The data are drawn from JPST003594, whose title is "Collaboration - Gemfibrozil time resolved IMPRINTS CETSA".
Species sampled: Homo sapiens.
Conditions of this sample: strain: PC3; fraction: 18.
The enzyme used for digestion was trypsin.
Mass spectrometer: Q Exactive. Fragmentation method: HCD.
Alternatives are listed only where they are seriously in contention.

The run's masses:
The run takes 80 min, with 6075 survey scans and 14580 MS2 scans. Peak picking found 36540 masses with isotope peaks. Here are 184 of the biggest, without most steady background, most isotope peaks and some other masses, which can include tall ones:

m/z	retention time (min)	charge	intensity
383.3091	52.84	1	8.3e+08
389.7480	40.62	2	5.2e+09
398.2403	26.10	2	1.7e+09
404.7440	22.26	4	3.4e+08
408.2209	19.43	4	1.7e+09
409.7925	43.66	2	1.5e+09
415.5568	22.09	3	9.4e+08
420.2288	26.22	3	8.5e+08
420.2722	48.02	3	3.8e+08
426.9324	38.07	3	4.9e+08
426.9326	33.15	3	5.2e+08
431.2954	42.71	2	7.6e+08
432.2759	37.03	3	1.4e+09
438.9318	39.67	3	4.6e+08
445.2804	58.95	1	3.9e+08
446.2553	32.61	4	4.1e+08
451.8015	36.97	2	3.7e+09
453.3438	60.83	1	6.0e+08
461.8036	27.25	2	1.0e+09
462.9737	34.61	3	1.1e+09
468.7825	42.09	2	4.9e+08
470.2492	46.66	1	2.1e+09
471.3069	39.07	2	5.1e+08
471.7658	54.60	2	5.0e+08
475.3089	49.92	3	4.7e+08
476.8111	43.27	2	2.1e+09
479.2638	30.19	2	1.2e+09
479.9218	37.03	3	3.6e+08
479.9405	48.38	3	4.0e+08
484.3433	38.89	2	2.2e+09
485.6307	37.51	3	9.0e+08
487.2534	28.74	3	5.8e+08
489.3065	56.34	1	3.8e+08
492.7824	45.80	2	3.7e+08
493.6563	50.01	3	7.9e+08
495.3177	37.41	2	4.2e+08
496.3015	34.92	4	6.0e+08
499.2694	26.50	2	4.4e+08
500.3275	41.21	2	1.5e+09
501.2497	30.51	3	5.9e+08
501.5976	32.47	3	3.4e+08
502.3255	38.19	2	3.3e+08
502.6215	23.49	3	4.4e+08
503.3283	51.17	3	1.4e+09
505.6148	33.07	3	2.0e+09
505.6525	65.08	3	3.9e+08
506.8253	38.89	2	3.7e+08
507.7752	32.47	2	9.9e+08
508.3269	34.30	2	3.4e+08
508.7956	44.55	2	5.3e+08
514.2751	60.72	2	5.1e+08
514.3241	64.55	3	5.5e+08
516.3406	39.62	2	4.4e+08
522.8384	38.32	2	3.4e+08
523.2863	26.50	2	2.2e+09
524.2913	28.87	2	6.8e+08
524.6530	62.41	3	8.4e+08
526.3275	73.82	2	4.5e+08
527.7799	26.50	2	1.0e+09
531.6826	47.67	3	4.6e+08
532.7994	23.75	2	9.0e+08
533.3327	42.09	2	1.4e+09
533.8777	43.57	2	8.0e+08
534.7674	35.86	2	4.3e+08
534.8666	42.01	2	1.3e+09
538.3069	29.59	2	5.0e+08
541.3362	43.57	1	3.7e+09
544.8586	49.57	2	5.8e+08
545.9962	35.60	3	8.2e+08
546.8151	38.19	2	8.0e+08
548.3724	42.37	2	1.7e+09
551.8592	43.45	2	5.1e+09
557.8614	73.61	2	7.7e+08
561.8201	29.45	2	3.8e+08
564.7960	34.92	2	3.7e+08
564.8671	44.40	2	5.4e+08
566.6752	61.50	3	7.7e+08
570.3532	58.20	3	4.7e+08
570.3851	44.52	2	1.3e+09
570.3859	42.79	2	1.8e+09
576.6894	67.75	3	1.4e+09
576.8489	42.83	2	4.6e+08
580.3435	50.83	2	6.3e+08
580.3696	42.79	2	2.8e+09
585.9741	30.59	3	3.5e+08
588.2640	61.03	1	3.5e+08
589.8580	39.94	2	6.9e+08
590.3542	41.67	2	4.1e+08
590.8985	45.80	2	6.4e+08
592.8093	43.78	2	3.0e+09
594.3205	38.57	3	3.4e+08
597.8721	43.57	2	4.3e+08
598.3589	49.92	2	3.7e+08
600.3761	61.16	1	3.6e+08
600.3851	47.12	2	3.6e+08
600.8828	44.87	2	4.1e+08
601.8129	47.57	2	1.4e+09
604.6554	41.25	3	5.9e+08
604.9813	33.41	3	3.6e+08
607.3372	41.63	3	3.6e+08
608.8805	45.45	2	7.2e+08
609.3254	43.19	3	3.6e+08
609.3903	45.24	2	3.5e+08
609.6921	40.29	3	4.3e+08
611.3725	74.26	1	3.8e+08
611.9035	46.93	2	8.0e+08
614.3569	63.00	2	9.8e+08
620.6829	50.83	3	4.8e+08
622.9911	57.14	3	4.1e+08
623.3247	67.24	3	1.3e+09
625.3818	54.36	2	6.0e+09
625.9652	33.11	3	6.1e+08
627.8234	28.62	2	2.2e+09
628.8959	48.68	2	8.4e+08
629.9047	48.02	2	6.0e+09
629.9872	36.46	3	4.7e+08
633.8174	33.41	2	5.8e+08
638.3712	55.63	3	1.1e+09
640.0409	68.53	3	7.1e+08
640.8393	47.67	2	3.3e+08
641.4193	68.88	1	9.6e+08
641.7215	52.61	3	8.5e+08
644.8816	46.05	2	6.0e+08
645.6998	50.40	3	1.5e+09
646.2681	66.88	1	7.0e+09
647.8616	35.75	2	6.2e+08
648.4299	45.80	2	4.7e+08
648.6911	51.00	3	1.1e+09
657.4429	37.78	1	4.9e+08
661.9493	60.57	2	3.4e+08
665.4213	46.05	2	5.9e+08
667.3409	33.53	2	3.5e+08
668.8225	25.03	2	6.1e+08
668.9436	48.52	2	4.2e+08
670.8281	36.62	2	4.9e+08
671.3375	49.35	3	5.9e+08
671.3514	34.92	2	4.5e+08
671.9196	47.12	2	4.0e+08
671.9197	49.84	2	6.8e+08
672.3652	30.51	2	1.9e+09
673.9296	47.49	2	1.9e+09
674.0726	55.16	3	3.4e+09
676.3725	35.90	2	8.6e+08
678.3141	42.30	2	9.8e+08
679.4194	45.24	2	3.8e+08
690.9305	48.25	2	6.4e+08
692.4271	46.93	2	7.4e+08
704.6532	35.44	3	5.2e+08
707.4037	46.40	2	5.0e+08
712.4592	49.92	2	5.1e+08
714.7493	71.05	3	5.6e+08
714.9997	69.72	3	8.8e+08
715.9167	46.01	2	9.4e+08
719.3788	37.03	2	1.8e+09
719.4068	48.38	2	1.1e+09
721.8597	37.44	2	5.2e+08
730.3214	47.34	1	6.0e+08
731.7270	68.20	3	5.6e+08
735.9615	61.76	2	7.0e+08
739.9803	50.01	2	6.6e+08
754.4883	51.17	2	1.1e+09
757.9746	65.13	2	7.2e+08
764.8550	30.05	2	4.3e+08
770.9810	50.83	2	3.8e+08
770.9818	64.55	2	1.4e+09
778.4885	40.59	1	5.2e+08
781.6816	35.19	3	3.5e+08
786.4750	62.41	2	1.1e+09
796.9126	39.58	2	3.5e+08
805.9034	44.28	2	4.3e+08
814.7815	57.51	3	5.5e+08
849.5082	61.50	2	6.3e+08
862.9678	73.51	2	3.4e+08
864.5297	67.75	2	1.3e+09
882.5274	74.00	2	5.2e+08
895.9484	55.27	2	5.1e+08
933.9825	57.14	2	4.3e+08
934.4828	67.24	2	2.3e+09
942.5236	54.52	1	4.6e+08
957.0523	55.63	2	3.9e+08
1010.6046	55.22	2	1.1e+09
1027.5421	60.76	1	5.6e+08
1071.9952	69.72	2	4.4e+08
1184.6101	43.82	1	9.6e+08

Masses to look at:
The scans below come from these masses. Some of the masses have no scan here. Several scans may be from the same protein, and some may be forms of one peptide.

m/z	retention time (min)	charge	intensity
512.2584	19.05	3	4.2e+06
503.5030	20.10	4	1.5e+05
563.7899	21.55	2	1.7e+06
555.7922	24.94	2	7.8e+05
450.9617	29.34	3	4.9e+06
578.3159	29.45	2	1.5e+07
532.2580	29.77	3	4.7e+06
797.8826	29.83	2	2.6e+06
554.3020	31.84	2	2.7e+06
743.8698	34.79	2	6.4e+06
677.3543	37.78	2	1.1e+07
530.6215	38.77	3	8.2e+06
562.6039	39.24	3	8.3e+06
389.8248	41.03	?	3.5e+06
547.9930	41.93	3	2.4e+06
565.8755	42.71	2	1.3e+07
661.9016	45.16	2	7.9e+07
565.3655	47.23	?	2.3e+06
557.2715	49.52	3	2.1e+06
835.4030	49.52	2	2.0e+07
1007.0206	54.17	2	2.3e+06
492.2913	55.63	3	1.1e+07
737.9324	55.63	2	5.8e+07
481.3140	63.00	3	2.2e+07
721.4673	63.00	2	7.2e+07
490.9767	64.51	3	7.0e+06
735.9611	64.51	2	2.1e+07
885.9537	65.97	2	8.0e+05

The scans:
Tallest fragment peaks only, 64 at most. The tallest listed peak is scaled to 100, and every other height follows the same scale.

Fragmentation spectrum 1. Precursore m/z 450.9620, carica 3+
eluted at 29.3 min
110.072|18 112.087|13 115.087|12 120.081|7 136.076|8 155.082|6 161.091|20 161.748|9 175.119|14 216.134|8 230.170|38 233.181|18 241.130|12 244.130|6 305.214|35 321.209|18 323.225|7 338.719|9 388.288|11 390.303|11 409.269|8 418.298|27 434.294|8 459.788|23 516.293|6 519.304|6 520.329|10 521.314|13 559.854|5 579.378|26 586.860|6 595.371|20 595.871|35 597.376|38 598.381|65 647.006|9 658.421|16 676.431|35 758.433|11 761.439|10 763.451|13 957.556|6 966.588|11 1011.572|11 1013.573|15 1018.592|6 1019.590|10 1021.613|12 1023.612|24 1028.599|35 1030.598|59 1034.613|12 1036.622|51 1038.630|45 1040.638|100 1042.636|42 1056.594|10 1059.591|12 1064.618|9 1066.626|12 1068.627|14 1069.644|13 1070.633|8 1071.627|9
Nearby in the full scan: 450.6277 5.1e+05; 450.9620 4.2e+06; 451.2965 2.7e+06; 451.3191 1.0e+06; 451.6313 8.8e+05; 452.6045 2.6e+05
Candidate: (tmtpro)-ITRPGAK(tmtpro) (prob. 85%); else something unlisted (prob. 15%)
Fragment assignments: 112.087: imm R-NH3 | 305.214: cleaved tag | 338.719: y4++ | 390.303: a1 | 418.298: b1 | 434.294: y1-NH3 | 579.378: y3 | 658.421: b3-NH3 | 676.431: y4

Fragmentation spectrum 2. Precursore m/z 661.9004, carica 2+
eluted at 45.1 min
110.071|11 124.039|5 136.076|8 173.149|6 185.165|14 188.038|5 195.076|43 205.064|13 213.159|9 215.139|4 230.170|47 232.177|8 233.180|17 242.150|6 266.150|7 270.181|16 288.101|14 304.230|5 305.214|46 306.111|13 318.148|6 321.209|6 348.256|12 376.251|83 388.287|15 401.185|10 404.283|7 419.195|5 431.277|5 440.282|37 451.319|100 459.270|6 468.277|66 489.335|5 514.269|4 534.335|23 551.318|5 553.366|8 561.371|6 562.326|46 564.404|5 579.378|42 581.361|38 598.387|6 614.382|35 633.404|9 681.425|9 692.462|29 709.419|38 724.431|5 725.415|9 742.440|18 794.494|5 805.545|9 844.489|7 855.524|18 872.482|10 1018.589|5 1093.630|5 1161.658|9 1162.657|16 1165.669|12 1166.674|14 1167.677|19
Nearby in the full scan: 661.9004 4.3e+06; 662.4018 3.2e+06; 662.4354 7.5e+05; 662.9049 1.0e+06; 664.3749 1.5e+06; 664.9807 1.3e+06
Candidate: none found

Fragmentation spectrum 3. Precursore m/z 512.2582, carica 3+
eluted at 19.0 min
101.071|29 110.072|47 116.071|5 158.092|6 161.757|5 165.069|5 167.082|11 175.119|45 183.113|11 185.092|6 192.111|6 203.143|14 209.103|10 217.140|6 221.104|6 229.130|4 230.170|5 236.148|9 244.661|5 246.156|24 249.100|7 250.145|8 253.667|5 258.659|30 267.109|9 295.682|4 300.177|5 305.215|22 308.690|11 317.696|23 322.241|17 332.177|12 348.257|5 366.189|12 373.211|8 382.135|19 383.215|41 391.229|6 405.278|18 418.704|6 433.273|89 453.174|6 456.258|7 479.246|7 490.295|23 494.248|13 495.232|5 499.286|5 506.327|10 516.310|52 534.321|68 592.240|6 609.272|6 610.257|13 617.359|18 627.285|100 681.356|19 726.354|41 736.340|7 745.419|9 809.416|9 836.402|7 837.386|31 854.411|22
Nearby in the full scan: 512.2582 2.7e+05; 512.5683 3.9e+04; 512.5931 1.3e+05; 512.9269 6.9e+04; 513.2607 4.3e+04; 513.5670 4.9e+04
Candidate: (tmtpro)-QTM(ox)QVDEHAR (prob. 99%)
Fragment assignments: 101.071: imm Q | 110.072: imm H | 158.092: y1-NH3 | 175.119: y1 | 192.111: y3++ | 209.103: int HA | 229.130: y2-NH3 | 246.156: y2 | 249.100: int EH-H2O | 267.109: int EH | 305.215: cleaved tag | 366.189: y3-NH3 | 382.135: int DEH | 383.215: y3 | 405.278: a1 | 418.704: y7-H2O++ | 433.273: b1 | 453.174: int DEHA | 494.248: y4-H2O | 495.232: y4-NH3 | 506.327: a2 | 516.310: b2-H2O | 534.321: b2 | 609.272: y5-H2O | 610.257: y5-NH3 | 617.359: b3-CH4SO | 627.285: y5 | 681.356: b3 | 726.354: y6 | 745.419: b4-CH4SO | 809.416: b4 | 836.402: y7-H2O | 837.386: y7-NH3 | 854.411: y7

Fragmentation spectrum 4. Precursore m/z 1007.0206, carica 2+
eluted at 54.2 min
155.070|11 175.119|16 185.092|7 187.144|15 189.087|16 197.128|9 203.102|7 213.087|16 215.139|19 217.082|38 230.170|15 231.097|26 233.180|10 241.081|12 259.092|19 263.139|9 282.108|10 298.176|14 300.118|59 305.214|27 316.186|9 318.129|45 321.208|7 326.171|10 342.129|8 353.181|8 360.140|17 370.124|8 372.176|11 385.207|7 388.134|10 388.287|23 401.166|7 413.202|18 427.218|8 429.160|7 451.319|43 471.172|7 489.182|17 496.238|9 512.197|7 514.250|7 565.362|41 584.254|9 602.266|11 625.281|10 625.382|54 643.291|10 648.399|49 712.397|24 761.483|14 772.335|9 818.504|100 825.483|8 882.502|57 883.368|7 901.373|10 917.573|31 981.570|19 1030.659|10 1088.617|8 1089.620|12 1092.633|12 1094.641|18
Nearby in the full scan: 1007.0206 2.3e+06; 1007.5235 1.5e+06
Candidate: SETITEEELVGLM(ox)NK(tmtpro) (prob. 99%)
Fragment assignments: 189.087: a2 | 217.082: b2 | 298.176: int TIT-H2O | 300.118: b3-H2O | 305.214: cleaved tag | 316.186: int TIT | 318.129: b3 | 342.129: int TEE-H2O | 360.140: int TEE | 370.124: int EEE-H2O | 372.176: int EEL | 388.134: int EEE | 413.202: b4-H2O | 451.319: y1 | 489.182: int TEEE | 514.250: b5-H2O | 565.362: y2 | 643.291: b6-H2O | 648.399: y3-CH4SO | 712.397: y3 | 761.483: y4-CH4SO | 772.335: b7-H2O | 818.504: y5-CH4SO | 825.483: y4 | 882.502: y5 | 901.373: b8-H2O | 917.573: y6-CH4SO | 981.570: y6 | 1030.659: y7-CH4SO

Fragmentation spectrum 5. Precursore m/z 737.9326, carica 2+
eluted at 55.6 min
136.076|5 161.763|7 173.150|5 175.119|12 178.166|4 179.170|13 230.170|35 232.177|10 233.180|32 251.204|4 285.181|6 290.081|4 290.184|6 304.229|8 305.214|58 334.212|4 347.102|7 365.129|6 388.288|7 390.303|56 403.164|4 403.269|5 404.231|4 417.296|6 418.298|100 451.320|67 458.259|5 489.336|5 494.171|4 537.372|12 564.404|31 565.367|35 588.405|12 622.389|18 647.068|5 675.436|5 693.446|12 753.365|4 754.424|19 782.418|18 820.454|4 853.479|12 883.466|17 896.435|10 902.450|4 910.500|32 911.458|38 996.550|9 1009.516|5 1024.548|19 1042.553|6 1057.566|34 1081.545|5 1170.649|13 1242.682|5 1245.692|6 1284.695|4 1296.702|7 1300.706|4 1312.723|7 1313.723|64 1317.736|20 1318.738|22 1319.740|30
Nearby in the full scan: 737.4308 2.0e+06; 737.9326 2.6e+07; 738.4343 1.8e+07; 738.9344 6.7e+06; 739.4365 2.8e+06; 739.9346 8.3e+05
Candidate: (tmtpro)-LFGC(cam)ELK(tmtpro) (prob. 99%)
Fragment assignments: 290.081: int C(cam)E | 305.214: cleaved tag | 347.102: int GC(cam)E | 365.129: int FGC(cam) | 390.303: a1 | 403.164: int C(cam)EL | 418.298: b1 | 451.320: y1 | 494.171: int FGC(cam)E | 537.372: a2 | 564.404: y2 | 565.367: b2 | 622.389: b3 | 675.436: y3-H2O | 693.446: y3 | 754.424: a4 | 782.418: b4 | 853.479: y4 | 883.466: a5 | 910.500: y5 | 911.458: b5 | 996.550: a6 | 1024.548: b6 | 1057.566: y6

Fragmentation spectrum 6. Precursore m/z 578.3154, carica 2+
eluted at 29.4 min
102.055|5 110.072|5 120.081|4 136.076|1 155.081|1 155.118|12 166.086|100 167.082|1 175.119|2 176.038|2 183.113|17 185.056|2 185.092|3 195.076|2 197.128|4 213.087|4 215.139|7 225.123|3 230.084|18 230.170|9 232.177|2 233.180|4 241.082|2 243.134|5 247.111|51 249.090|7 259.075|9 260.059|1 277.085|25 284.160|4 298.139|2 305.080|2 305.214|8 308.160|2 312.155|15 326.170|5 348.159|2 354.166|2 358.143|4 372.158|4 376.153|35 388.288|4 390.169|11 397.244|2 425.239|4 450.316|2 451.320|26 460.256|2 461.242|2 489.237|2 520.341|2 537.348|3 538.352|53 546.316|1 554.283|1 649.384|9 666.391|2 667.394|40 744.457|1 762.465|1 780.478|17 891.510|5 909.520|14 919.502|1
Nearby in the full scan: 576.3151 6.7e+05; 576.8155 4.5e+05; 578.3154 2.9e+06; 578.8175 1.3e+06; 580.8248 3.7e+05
Candidate: VM(ox)ELESK(tmtpro) (prob. 99%)
Fragment assignments: 102.055: imm E | 183.113: b2-CH4SO | 215.139: int EL-CO | 225.123: int EL-H2O | 243.134: int EL | 247.111: b2 | 249.090: int M(ox)E-CO | 259.075: int M(ox)E-H2O | 277.085: int M(ox)E | 305.214: cleaved tag | 312.155: b3-CH4SO | 348.159: a3 | 358.143: b3-H2O | 372.158: int M(ox)EL-H2O | 376.153: b3 | 390.169: int M(ox)EL | 425.239: b4-CH4SO | 451.320: y1 | 461.242: a4 | 489.237: b4 | 520.341: y2-H2O | 538.352: y2 | 546.316: precursor-CH4SO++ | 554.283: b5-CH4SO | 649.384: y3-H2O | 667.394: y3 | 762.465: y4-H2O | 780.478: y4 | 891.510: y5-H2O | 909.520: y5

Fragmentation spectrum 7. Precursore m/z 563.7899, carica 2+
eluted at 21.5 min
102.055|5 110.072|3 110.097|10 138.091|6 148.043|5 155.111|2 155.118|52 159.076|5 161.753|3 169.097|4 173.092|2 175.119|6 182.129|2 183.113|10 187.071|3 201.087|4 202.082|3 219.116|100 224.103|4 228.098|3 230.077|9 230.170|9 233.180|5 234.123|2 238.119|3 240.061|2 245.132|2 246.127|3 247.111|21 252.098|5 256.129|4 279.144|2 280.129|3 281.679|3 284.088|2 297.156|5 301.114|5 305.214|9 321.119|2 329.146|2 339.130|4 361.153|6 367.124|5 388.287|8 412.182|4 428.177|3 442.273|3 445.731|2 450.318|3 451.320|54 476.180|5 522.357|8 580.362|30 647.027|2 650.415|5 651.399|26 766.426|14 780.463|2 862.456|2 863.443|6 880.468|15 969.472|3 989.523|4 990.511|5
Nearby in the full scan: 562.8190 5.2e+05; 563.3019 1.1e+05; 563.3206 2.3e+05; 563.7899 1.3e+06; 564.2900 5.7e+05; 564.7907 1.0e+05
Candidate: M(ox)VNDAEK(tmtpro) (prob. 99%)
Fragment assignments: 102.055: imm E | 159.076: int DA-CO | 173.092: int AE-CO | 183.113: b2-CH4SO | 187.071: int DA | 201.087: int AE | 202.082: int ND-CO | 219.116: a2 | 230.077: int ND | 247.111: b2 | 297.156: b3-CH4SO | 301.114: int NDA | 305.214: cleaved tag | 329.146: int VND | 361.153: b3 | 412.182: b4-CH4SO | 451.320: y1 | 476.180: b4 | 580.362: y2 | 651.399: y3 | 766.426: y4 | 862.456: y5-H2O | 863.443: y5-NH3 | 880.468: y5

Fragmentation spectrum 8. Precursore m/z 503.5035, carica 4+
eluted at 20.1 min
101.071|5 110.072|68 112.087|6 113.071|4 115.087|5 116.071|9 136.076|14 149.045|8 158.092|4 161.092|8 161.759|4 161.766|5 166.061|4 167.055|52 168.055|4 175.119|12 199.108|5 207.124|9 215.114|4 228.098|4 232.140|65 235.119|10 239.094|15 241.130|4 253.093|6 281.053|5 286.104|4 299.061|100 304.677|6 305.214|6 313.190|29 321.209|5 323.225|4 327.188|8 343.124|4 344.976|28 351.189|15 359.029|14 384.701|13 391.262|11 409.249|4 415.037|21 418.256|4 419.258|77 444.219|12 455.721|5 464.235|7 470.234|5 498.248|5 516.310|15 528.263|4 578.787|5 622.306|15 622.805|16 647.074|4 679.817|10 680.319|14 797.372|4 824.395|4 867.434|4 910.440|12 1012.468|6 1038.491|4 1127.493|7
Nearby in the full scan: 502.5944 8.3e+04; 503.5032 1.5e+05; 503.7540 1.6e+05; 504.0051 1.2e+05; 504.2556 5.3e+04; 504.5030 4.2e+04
Candidate: (tmtpro)-NPHDSTGAPETRPDGR (prob. 99%)
Fragment assignments: 110.072: imm H | 112.087: imm R-NH3 | 158.092: y1-NH3 | 175.119: y1 | 207.124: int PH-CO | 215.114: y2-NH3 | 232.140: y2 | 235.119: int PH | 253.093: int HD | 305.214: cleaved tag | 327.188: b3++ | 351.189: y6++ | 384.701: b4++ | 391.262: a1 | 419.258: b1 | 444.219: y4 | 455.721: y8-NH3++ | 464.235: y8++ | 470.234: int TRPD | 498.248: b7-H2O++ | 516.310: b2 | 528.263: y10++ | 578.787: y11++ | 622.306: y12++ | 622.805: y12++ isotope | 679.817: y13++ | 680.319: y13++ isotope | 910.440: y8-NH3 | 1038.491: y10-NH3

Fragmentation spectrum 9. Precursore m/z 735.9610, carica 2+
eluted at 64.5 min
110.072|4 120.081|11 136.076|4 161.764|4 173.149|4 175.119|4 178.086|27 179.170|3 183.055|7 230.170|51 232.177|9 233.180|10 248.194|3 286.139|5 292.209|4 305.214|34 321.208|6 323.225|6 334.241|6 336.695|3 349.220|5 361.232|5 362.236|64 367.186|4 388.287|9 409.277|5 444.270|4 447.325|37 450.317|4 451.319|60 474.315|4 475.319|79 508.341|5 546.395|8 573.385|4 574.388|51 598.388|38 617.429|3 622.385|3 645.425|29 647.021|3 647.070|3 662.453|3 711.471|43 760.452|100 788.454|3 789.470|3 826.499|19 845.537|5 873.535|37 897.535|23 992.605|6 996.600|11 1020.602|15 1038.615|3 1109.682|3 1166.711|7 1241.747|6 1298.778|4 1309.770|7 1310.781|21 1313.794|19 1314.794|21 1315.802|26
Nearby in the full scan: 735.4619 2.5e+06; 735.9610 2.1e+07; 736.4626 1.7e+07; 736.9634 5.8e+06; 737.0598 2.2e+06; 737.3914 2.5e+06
Candidate: (tmtpro)-GIVADLFK(tmtpro) (prob. 99%)
Fragment assignments: 120.081: imm F | 286.139: int VAD | 305.214: cleaved tag | 334.241: a1 | 362.236: b1 | 447.325: a2 | 451.319: y1 | 475.319: b2 | 546.395: a3 | 574.388: b3 | 598.388: y2 | 617.429: a4 | 645.425: b4 | 711.471: y3 | 760.452: b5 | 826.499: y4 | 845.537: a6 | 873.535: b6 | 897.535: y5 | 992.605: a7 | 996.600: y6 | 1020.602: b7 | 1109.682: y7

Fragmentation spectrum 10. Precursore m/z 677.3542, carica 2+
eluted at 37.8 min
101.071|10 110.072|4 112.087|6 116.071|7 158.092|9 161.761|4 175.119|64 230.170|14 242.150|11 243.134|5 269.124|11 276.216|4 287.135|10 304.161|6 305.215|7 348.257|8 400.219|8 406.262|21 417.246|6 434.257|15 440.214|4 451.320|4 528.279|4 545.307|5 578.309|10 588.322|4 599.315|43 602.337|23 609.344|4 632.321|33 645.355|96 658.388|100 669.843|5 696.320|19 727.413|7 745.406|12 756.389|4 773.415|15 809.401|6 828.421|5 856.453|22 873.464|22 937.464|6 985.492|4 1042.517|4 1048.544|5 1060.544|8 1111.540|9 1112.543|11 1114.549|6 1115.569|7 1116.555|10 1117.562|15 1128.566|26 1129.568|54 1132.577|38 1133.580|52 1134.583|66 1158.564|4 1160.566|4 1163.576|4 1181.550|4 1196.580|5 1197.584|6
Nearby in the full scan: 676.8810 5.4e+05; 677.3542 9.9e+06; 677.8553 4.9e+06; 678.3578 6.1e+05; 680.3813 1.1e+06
Candidate: (tmtpro)-EM(ox)DLQIER (prob. 99%)
Fragment assignments: 101.071: imm Q | 112.087: imm R-NH3 | 158.092: y1-NH3 | 175.119: y1 | 287.135: y2-NH3 | 304.161: y2 | 305.215: cleaved tag | 400.219: y3-NH3 | 406.262: a1 | 417.246: y3 | 434.257: b1 | 528.279: y4-NH3 | 545.307: y4 | 632.321: b3-CH4SO | 645.355: precursor-CH4SO++ | 658.388: y5 | 696.320: b3 | 745.406: b4-CH4SO | 756.389: y6-NH3 | 773.415: y6 | 809.401: b4 | 856.453: y7-CH4SO | 873.464: b5-CH4SO | 937.464: b5

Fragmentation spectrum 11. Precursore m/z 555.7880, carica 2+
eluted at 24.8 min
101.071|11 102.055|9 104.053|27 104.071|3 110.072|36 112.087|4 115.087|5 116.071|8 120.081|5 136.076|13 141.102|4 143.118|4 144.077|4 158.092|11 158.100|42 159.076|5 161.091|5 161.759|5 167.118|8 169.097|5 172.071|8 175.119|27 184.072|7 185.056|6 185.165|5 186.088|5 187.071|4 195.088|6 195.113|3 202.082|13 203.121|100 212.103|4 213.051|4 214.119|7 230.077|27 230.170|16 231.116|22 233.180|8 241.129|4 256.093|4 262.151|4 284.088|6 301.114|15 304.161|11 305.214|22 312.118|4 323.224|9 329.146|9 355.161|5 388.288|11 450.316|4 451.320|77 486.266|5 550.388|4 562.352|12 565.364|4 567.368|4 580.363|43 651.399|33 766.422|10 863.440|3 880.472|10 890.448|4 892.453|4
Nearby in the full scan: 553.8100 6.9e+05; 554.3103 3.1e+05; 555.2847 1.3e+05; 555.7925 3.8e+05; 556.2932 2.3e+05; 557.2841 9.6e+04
Relative to scan 7, this peptide measures about 16.00 Da lighter. Recurring here: scan 7's y1, y2, y3, y4 and y5.
Candidate: MVNDAEK(tmtpro) (prob. 90%)
Fragment assignments: 102.055: imm E | 104.053: imm M | 159.076: int DA-CO | 187.071: int DA | 202.082: int ND-CO | 203.121: a2 | 214.119: int VN | 230.077: int ND | 231.116: b2 | 301.114: int NDA | 305.214: cleaved tag | 329.146: int VND | 451.320: y1 | 562.352: y2-H2O | 580.363: y2 | 651.399: y3 | 766.422: y4 | 863.440: y5-NH3 | 880.472: y5

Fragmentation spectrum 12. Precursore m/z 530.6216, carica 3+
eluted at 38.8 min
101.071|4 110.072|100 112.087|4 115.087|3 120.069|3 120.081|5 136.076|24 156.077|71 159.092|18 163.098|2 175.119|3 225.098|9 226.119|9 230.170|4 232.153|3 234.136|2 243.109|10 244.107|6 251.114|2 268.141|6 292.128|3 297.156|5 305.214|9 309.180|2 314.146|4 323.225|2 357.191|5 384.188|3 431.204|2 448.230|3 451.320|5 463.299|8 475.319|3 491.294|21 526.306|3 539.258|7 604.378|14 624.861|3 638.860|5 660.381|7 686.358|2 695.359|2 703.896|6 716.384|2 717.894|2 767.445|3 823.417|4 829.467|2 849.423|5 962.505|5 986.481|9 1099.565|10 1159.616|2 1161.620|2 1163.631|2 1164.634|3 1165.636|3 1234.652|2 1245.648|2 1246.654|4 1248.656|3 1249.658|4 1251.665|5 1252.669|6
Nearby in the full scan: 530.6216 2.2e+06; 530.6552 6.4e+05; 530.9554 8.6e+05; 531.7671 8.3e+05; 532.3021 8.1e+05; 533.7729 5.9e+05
Candidate: (tmtpro)-WLYQRPQASH (prob. 99%)
Fragment assignments: 101.071: imm Q | 110.072: imm H | 112.087: imm R-NH3 | 136.076: imm Y | 156.077: y1 | 159.092: imm W | 225.098: y2-H2O | 226.119: int PQ | 243.109: y2 | 292.128: int YQ | 297.156: int PQA | 305.214: cleaved tag | 314.146: y3 | 384.188: int PQAS | 448.230: int YQR | 463.299: a1 | 491.294: b1 | 526.306: b5++ | 539.258: y5 | 604.378: b2 | 638.860: b7++ | 695.359: y6 | 717.894: b9++ | 767.445: b3 | 823.417: y7 | 986.481: y8 | 1099.565: y9

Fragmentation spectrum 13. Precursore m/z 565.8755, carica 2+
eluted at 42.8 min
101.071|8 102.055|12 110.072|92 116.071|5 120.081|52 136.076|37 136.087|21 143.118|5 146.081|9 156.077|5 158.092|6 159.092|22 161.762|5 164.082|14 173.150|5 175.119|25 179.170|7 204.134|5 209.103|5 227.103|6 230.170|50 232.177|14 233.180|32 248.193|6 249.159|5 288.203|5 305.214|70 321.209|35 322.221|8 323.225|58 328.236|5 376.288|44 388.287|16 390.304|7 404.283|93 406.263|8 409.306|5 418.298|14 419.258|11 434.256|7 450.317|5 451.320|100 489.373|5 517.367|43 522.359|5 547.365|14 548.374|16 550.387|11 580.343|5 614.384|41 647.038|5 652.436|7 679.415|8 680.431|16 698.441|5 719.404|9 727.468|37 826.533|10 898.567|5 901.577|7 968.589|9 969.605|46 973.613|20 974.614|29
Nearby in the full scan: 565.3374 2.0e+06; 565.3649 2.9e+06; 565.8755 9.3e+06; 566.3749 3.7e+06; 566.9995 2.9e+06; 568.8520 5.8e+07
Candidate: no reliable match

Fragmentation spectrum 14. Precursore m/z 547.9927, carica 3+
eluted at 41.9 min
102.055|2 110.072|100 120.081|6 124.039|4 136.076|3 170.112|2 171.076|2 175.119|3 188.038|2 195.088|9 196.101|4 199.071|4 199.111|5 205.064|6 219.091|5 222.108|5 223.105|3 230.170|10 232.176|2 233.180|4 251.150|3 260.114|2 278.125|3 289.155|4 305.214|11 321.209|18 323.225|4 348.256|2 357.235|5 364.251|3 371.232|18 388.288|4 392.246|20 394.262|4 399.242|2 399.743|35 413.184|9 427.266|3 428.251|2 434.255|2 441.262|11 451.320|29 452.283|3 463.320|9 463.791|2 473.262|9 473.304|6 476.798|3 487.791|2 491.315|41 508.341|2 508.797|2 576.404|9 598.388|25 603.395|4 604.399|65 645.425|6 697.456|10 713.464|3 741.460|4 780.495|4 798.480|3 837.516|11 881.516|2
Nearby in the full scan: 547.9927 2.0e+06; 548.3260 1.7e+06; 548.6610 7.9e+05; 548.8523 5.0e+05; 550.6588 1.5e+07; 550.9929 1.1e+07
Candidate: (tmtpro)-SVLHGM(ox)VFK(tmtpro) (prob. 99%)
Fragment assignments: 110.072: imm H | 120.081: imm F | 195.088: int HG | 205.064: int GM(ox) | 251.150: int LH | 305.214: cleaved tag | 364.251: a1 | 371.232: b4++ | 392.246: b1 | 399.743: b5++ | 451.320: y1 | 463.320: a2 | 473.262: b6++ | 473.304: b2-H2O | 491.315: b2 | 576.404: a3 | 598.388: y2 | 604.399: b3 | 697.456: y3 | 713.464: a4 | 741.460: b4 | 780.495: y4-CH4SO | 798.480: b5 | 837.516: y5-CH4SO | 881.516: b6-CH4SO

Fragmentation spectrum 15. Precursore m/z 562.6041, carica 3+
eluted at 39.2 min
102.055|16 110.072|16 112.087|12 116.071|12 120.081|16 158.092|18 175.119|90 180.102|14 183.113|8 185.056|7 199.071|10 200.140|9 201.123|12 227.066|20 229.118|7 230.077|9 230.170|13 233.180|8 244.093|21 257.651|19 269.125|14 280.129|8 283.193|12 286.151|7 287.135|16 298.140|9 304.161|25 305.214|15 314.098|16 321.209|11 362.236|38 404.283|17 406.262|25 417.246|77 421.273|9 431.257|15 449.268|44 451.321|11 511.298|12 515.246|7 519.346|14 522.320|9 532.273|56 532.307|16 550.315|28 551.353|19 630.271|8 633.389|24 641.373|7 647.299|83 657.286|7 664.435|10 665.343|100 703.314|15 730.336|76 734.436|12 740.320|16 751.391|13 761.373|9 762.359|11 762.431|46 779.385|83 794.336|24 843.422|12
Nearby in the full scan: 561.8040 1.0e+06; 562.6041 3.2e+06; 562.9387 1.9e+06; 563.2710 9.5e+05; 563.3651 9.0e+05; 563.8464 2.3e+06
Candidate: (tmtpro)-GSTDNLM(ox)DDIER (prob. 99%)
Fragment assignments: 102.055: imm E | 112.087: imm R-NH3 | 158.092: y1-NH3 | 175.119: y1 | 201.123: int DI-CO | 229.118: int DI | 230.077: int DN | 286.151: y2-H2O | 287.135: y2-NH3 | 304.161: y2 | 305.214: cleaved tag | 362.236: b1 | 417.246: y3 | 421.273: a2 | 431.257: b2-H2O | 449.268: b2 | 515.246: y4-NH3 | 522.320: a3 | 532.273: y4 | 532.307: b3-H2O | 550.315: b3 | 630.271: y5-NH3 | 647.299: y5 | 665.343: b4 | 730.336: y6-CH4SO | 751.391: a5 | 761.373: b5-H2O | 762.359: b5-NH3 | 779.385: b5 | 794.336: y6 | 843.422: y7-CH4SO

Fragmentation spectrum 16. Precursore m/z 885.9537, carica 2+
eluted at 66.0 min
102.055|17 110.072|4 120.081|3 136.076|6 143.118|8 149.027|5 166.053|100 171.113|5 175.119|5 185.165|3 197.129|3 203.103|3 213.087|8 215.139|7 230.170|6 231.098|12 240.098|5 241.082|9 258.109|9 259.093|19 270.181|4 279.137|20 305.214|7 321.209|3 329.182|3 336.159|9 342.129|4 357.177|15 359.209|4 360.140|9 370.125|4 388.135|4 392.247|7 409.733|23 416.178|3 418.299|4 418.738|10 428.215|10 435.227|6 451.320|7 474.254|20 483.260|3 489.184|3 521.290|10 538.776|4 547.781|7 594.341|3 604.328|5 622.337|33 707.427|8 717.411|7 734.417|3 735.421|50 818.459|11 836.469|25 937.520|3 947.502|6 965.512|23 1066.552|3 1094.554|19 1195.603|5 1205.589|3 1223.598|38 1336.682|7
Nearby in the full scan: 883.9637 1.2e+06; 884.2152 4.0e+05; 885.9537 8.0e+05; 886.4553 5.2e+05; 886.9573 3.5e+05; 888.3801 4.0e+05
Candidate: (tmtpro)-SETITEEELVGLM(ox) (prob. 99%)
Fragment assignments: 102.055: imm E | 143.118: int GL-CO | 166.053: y1 | 171.113: int GL | 203.103: int ET-CO | 213.087: int ET-H2O | 215.139: y2-CH4SO | 231.098: int ET | 241.082: int EE-H2O | 259.093: int EE | 270.181: int LVG | 279.137: y2 | 305.214: cleaved tag | 336.159: y3 | 342.129: int TEE-H2O | 360.140: int TEE | 370.125: int EEE-H2O | 388.135: int EEE | 392.247: b1 | 435.227: y4 | 489.184: int TEEE | 521.290: b2 | 594.341: a3 | 604.328: b3-H2O | 622.337: b3 | 707.427: a4 | 717.411: b4-H2O | 735.421: b4 | 818.459: b5-H2O | 836.469: b5 | 937.520: a6 | 947.502: b6-H2O | 965.512: b6 | 1066.552: a7 | 1094.554: b7 | 1195.603: a8 | 1205.589: b8-H2O | 1223.598: b8 | 1336.682: b9

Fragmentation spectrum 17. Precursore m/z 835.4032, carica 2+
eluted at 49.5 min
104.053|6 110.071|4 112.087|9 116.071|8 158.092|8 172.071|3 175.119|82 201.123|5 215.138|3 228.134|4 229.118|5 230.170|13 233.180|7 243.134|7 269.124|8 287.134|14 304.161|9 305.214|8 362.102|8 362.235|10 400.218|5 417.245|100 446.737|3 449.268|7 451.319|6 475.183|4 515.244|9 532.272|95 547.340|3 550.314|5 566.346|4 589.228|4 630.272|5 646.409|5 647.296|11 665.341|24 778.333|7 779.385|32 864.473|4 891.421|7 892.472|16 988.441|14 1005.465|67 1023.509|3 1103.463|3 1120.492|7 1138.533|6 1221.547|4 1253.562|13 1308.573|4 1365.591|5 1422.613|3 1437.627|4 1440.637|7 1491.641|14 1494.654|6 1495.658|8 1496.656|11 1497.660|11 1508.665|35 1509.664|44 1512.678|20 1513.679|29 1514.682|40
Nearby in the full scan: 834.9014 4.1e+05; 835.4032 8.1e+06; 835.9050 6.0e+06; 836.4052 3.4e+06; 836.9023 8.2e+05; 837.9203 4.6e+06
Relative to scan 15, this peptide measures about 16.00 Da lighter. The peaks in common include that scan's b3, b4, b5, y1, y2, y3, y4 and y5. Moved by the same mass: that scan's y6 to 778.333.
Candidate: (tmtpro)-GSTDNLMDDIER (prob. 99%)
Fragment assignments: 104.053: imm M | 112.087: imm R-NH3 | 158.092: y1-NH3 | 175.119: y1 | 201.123: int DI-CO | 215.138: int IE-CO | 228.134: int NL | 229.118: int DI | 243.134: int IE | 287.134: y2-NH3 | 304.161: y2 | 305.214: cleaved tag | 362.102: int MDD | 362.235: b1 | 400.218: y3-NH3 | 417.245: y3 | 449.268: b2 | 475.183: int LMDD | 515.244: y4-NH3 | 532.272: y4 | 550.314: b3 | 630.272: y5-NH3 | 647.296: y5 | 665.341: b4 | 778.333: y6 | 779.385: b5 | 864.473: a6 | 891.421: y7 | 892.472: b6 | 988.441: y8-NH3 | 1005.465: y8 | 1023.509: b7 | 1103.463: y9-NH3 | 1120.492: y9 | 1138.533: b8 | 1221.547: y10 | 1253.562: b9 | 1308.573: y11

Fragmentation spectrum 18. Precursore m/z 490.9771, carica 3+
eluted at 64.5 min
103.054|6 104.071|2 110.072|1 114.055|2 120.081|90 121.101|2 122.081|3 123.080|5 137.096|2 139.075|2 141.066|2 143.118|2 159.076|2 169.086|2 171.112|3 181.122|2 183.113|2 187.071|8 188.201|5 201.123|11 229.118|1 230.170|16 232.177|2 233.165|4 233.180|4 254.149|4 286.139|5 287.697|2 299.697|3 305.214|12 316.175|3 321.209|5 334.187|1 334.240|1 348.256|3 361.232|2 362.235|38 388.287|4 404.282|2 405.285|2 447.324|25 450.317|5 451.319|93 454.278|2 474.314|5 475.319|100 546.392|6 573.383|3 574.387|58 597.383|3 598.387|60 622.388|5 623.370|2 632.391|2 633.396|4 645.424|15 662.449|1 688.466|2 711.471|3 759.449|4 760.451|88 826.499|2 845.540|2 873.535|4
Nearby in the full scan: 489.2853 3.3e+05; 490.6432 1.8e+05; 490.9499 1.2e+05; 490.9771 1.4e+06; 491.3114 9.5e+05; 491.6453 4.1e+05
The same neutral mass as scan 9, in a different charge state and at about the same time. Shared peaks include that scan's b3, b4, b5, b6, y1, y2, y3 and y4.
Candidate: (tmtpro)-GIVADLFK(tmtpro) (prob. 99%)
Fragment assignments: 120.081: imm F | 143.118: int VA-CO | 159.076: int AD-CO | 171.112: int VA | 187.071: int AD | 201.123: int DL-CO | 229.118: int DL | 286.139: int VAD | 299.697: y2++ | 305.214: cleaved tag | 334.240: a1 | 362.235: b1 | 447.324: a2 | 451.319: y1 | 475.319: b2 | 546.392: a3 | 574.387: b3 | 598.387: y2 | 645.424: b4 | 711.471: y3 | 760.451: b5 | 826.499: y4 | 845.540: a6 | 873.535: b6

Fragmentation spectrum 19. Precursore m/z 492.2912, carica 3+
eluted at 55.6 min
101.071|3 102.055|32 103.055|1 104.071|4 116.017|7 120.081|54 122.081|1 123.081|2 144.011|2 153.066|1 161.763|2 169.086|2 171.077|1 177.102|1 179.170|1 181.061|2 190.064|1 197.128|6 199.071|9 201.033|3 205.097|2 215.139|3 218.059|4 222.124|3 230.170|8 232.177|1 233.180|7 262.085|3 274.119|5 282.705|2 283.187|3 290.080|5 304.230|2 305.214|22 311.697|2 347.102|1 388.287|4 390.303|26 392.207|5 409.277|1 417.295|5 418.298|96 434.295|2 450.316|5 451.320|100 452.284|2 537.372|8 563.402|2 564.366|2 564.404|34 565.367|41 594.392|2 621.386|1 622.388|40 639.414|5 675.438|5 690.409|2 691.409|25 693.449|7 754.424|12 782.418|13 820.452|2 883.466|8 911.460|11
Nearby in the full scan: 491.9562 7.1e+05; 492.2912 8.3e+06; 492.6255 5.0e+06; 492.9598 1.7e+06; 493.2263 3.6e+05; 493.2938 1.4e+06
Same neutral mass as scan 5, in a different charge state and at about the same time. Shared peaks include scan 5's b1, b2, b3, b4, b5, y1, y2 and y3.
Candidate: (tmtpro)-LFGC(cam)ELK(tmtpro) (prob. 99%)
Fragment assignments: 102.055: imm E | 120.081: imm F | 177.102: int FG-CO | 190.064: int GC(cam)-CO | 205.097: int FG | 218.059: int GC(cam) | 262.085: int C(cam)E-CO | 282.705: y2++ | 290.080: int C(cam)E | 305.214: cleaved tag | 347.102: int GC(cam)E | 390.303: a1 | 418.298: b1 | 434.295: y1-NH3 | 451.320: y1 | 537.372: a2 | 564.404: y2 | 565.367: b2 | 594.392: a3 | 622.388: b3 | 675.438: y3-H2O | 693.449: y3 | 754.424: a4 | 782.418: b4 | 883.466: a5 | 911.460: b5

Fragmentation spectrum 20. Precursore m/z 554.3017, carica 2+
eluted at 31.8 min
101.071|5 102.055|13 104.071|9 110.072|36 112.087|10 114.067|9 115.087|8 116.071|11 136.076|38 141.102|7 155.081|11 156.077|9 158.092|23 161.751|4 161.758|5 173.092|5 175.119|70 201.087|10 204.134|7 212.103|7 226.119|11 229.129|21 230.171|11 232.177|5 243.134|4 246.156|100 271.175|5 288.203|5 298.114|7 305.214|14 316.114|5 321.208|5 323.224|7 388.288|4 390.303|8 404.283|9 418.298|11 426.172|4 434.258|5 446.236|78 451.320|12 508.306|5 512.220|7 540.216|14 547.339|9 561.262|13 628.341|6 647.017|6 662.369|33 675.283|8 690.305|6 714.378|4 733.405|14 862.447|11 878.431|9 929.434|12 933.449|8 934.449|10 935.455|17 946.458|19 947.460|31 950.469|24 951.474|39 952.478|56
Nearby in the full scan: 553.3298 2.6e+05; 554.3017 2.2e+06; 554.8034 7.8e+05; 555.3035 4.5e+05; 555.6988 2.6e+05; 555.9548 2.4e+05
Candidate: (tmtpro)-LEDAEAR (prob. 98%)
Fragment assignments: 102.055: imm E | 112.087: imm R-NH3 | 158.092: y1-NH3 | 173.092: int AE-CO | 175.119: y1 | 201.087: int AE | 229.129: y2-NH3 | 246.156: y2 | 305.214: cleaved tag | 316.114: int EDA | 390.303: a1 | 418.298: b1 | 446.236: y4 | 547.339: b2 | 561.262: y5 | 662.369: b3 | 690.305: y6 | 733.405: b4 | 862.447: b5

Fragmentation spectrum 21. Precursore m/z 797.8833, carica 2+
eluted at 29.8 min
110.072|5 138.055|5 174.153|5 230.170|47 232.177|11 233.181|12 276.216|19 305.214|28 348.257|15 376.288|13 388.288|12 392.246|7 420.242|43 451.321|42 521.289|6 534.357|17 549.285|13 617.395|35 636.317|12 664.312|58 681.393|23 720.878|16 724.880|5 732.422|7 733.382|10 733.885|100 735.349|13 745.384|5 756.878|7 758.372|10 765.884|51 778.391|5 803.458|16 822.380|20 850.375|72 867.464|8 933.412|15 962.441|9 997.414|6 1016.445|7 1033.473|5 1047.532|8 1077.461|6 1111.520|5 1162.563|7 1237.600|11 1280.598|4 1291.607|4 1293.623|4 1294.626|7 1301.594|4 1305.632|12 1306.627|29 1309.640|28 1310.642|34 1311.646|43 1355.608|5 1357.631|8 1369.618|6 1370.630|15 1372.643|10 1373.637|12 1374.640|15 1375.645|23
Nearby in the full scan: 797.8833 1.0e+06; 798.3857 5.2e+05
Candidate: (tmtpro)-DEDADM(ox)M(ox)K(tmtpro) (prob. 99%)
Fragment assignments: 305.214: cleaved tag | 392.246: a1 | 420.242: b1 | 451.321: y1 | 521.289: a2 | 534.357: y2-CH4SO | 549.285: b2 | 636.317: a3 | 664.312: b3 | 681.393: y3-CH4SO | 735.349: b4 | 765.884: precursor-CH4SO++ | 822.380: a5 | 850.375: b5 | 933.412: b6-CH4SO | 997.414: b6 | 1111.520: y7-CH4SO

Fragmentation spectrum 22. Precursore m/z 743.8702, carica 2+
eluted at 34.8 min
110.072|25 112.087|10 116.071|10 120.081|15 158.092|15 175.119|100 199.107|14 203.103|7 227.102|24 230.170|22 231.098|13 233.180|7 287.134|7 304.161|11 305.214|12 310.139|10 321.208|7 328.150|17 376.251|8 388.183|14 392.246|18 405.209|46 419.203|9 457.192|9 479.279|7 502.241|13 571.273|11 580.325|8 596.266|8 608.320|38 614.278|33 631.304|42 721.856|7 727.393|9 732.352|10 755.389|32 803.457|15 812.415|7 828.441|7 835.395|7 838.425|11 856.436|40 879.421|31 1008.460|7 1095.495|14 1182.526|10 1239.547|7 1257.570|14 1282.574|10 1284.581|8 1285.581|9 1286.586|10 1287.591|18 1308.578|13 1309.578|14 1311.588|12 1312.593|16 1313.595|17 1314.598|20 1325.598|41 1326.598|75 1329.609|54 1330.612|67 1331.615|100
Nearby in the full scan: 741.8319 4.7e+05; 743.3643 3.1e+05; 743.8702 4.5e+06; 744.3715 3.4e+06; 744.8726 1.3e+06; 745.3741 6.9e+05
Candidate: (tmtpro)-SSEFTPETER (prob. 99%)
Fragment assignments: 112.087: imm R-NH3 | 120.081: imm F | 158.092: y1-NH3 | 175.119: y1 | 287.134: y2-NH3 | 304.161: y2 | 305.214: cleaved tag | 310.139: int TPE-H2O | 328.150: int TPE | 388.183: y3-NH3 | 392.246: b1 | 405.209: y3 | 457.192: int PETE | 479.279: b2 | 580.325: a3 | 608.320: b3 | 614.278: y5-NH3 | 631.304: y5 | 727.393: a4 | 732.352: y6 | 755.389: b4 | 828.441: a5 | 838.425: b5-H2O | 856.436: b5 | 879.421: y7 | 1008.460: y8 | 1095.495: y9

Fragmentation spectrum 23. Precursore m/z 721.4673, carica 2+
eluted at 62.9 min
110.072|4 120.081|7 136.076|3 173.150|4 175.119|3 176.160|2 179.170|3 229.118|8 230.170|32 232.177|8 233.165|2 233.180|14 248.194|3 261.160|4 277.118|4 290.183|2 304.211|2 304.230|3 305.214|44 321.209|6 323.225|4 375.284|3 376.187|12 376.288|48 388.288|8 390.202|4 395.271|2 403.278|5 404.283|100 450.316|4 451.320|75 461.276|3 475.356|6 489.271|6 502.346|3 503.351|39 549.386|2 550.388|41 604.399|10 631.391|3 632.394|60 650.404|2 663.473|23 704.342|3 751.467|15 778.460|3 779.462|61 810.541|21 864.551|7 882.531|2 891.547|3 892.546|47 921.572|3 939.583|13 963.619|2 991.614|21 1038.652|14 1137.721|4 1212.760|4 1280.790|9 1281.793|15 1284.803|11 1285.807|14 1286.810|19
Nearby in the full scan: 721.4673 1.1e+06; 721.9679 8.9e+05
Candidate: (tmtpro)-VVEFLVK(tmtpro) (prob. 99%)
Fragment assignments: 120.081: imm F | 229.118: int VE | 233.165: int FL-CO | 261.160: int FL | 277.118: int EF | 305.214: cleaved tag | 376.187: int VEF | 376.288: a1 | 390.202: int EFL | 404.283: b1 | 451.320: y1 | 475.356: a2 | 489.271: int VEFL | 503.351: b2 | 550.388: y2 | 604.399: a3 | 632.394: b3 | 663.473: y3 | 751.467: a4 | 779.462: b4 | 810.541: y4 | 864.551: a5 | 892.546: b5 | 921.572: y5-H2O | 939.583: y5 | 963.619: a6 | 991.614: b6 | 1038.652: y6

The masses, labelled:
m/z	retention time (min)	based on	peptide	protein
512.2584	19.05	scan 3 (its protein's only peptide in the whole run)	(tmtpro)-QTM(ox)QVDEHAR	ACAA2 (rests on one peptide)
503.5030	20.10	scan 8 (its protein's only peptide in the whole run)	(tmtpro)-NPHDSTGAPETRPDGR	SDHAF1 (rests on one peptide)
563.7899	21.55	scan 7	M(ox)VNDAEK(tmtpro)	HSPA5
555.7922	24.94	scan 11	MVNDAEK(tmtpro)	HSPA5
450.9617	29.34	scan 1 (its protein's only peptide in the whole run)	(tmtpro)-ITRPGAK(tmtpro)	DNAJB11 (rests on one peptide)
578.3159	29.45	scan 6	VM(ox)ELESK(tmtpro)	PAFAH1B1
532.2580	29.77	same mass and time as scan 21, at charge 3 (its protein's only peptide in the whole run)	(tmtpro)-DEDADM(ox)M(ox)K(tmtpro)	C9orf78 (rests on one peptide)
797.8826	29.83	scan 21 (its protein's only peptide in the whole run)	(tmtpro)-DEDADM(ox)M(ox)K(tmtpro)	C9orf78 (rests on one peptide)
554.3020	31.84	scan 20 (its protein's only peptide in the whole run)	(tmtpro)-LEDAEAR	MIEF1 (rests on one peptide)
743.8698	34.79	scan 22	(tmtpro)-SSEFTPETER	PPM1H
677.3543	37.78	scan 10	(tmtpro)-EM(ox)DLQIER	PPM1H
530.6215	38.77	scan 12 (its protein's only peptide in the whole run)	(tmtpro)-WLYQRPQASH	UROD (rests on one peptide)
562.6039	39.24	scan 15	(tmtpro)-GSTDNLM(ox)DDIER	CCT8
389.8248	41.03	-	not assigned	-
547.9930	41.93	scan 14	(tmtpro)-SVLHGM(ox)VFK(tmtpro)	CCT8
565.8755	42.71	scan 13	not assigned	-
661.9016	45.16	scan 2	not assigned	-
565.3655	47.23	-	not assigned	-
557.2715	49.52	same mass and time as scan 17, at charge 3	(tmtpro)-GSTDNLMDDIER	CCT8
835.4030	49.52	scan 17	(tmtpro)-GSTDNLMDDIER	CCT8
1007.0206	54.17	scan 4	SETITEEELVGLM(ox)NK(tmtpro)	CBR1
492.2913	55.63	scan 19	(tmtpro)-LFGC(cam)ELK(tmtpro)	NPM1
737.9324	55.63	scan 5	(tmtpro)-LFGC(cam)ELK(tmtpro)	NPM1
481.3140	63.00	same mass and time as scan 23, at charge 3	(tmtpro)-VVEFLVK(tmtpro)	CDKN2C
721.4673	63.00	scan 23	(tmtpro)-VVEFLVK(tmtpro)	CDKN2C
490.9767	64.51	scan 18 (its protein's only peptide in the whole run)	(tmtpro)-GIVADLFK(tmtpro)	ETFA (rests on one peptide)
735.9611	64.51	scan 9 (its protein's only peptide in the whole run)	(tmtpro)-GIVADLFK(tmtpro)	ETFA (rests on one peptide)
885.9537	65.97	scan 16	(tmtpro)-SETITEEELVGLM(ox)	CBR1

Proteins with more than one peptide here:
- Scans 4 and 16: 2 peptides of Carbonyl reductase [NADPH] 1 (CBR1, P16152). These scans cover residues 160-174 of its 277 residues.
- Scans 10 and 22: 2 peptides of Protein phosphatase 1H (PPM1H, Q9ULR3). These scans cover residues 251-258 and 303-312 of its 514 residues.
- Scans 14, 15 and 17: 2 peptides of T-complex protein 1 subunit theta (CCT8, P50990). These scans cover residues 216-224 and 379-390 of its 548 residues.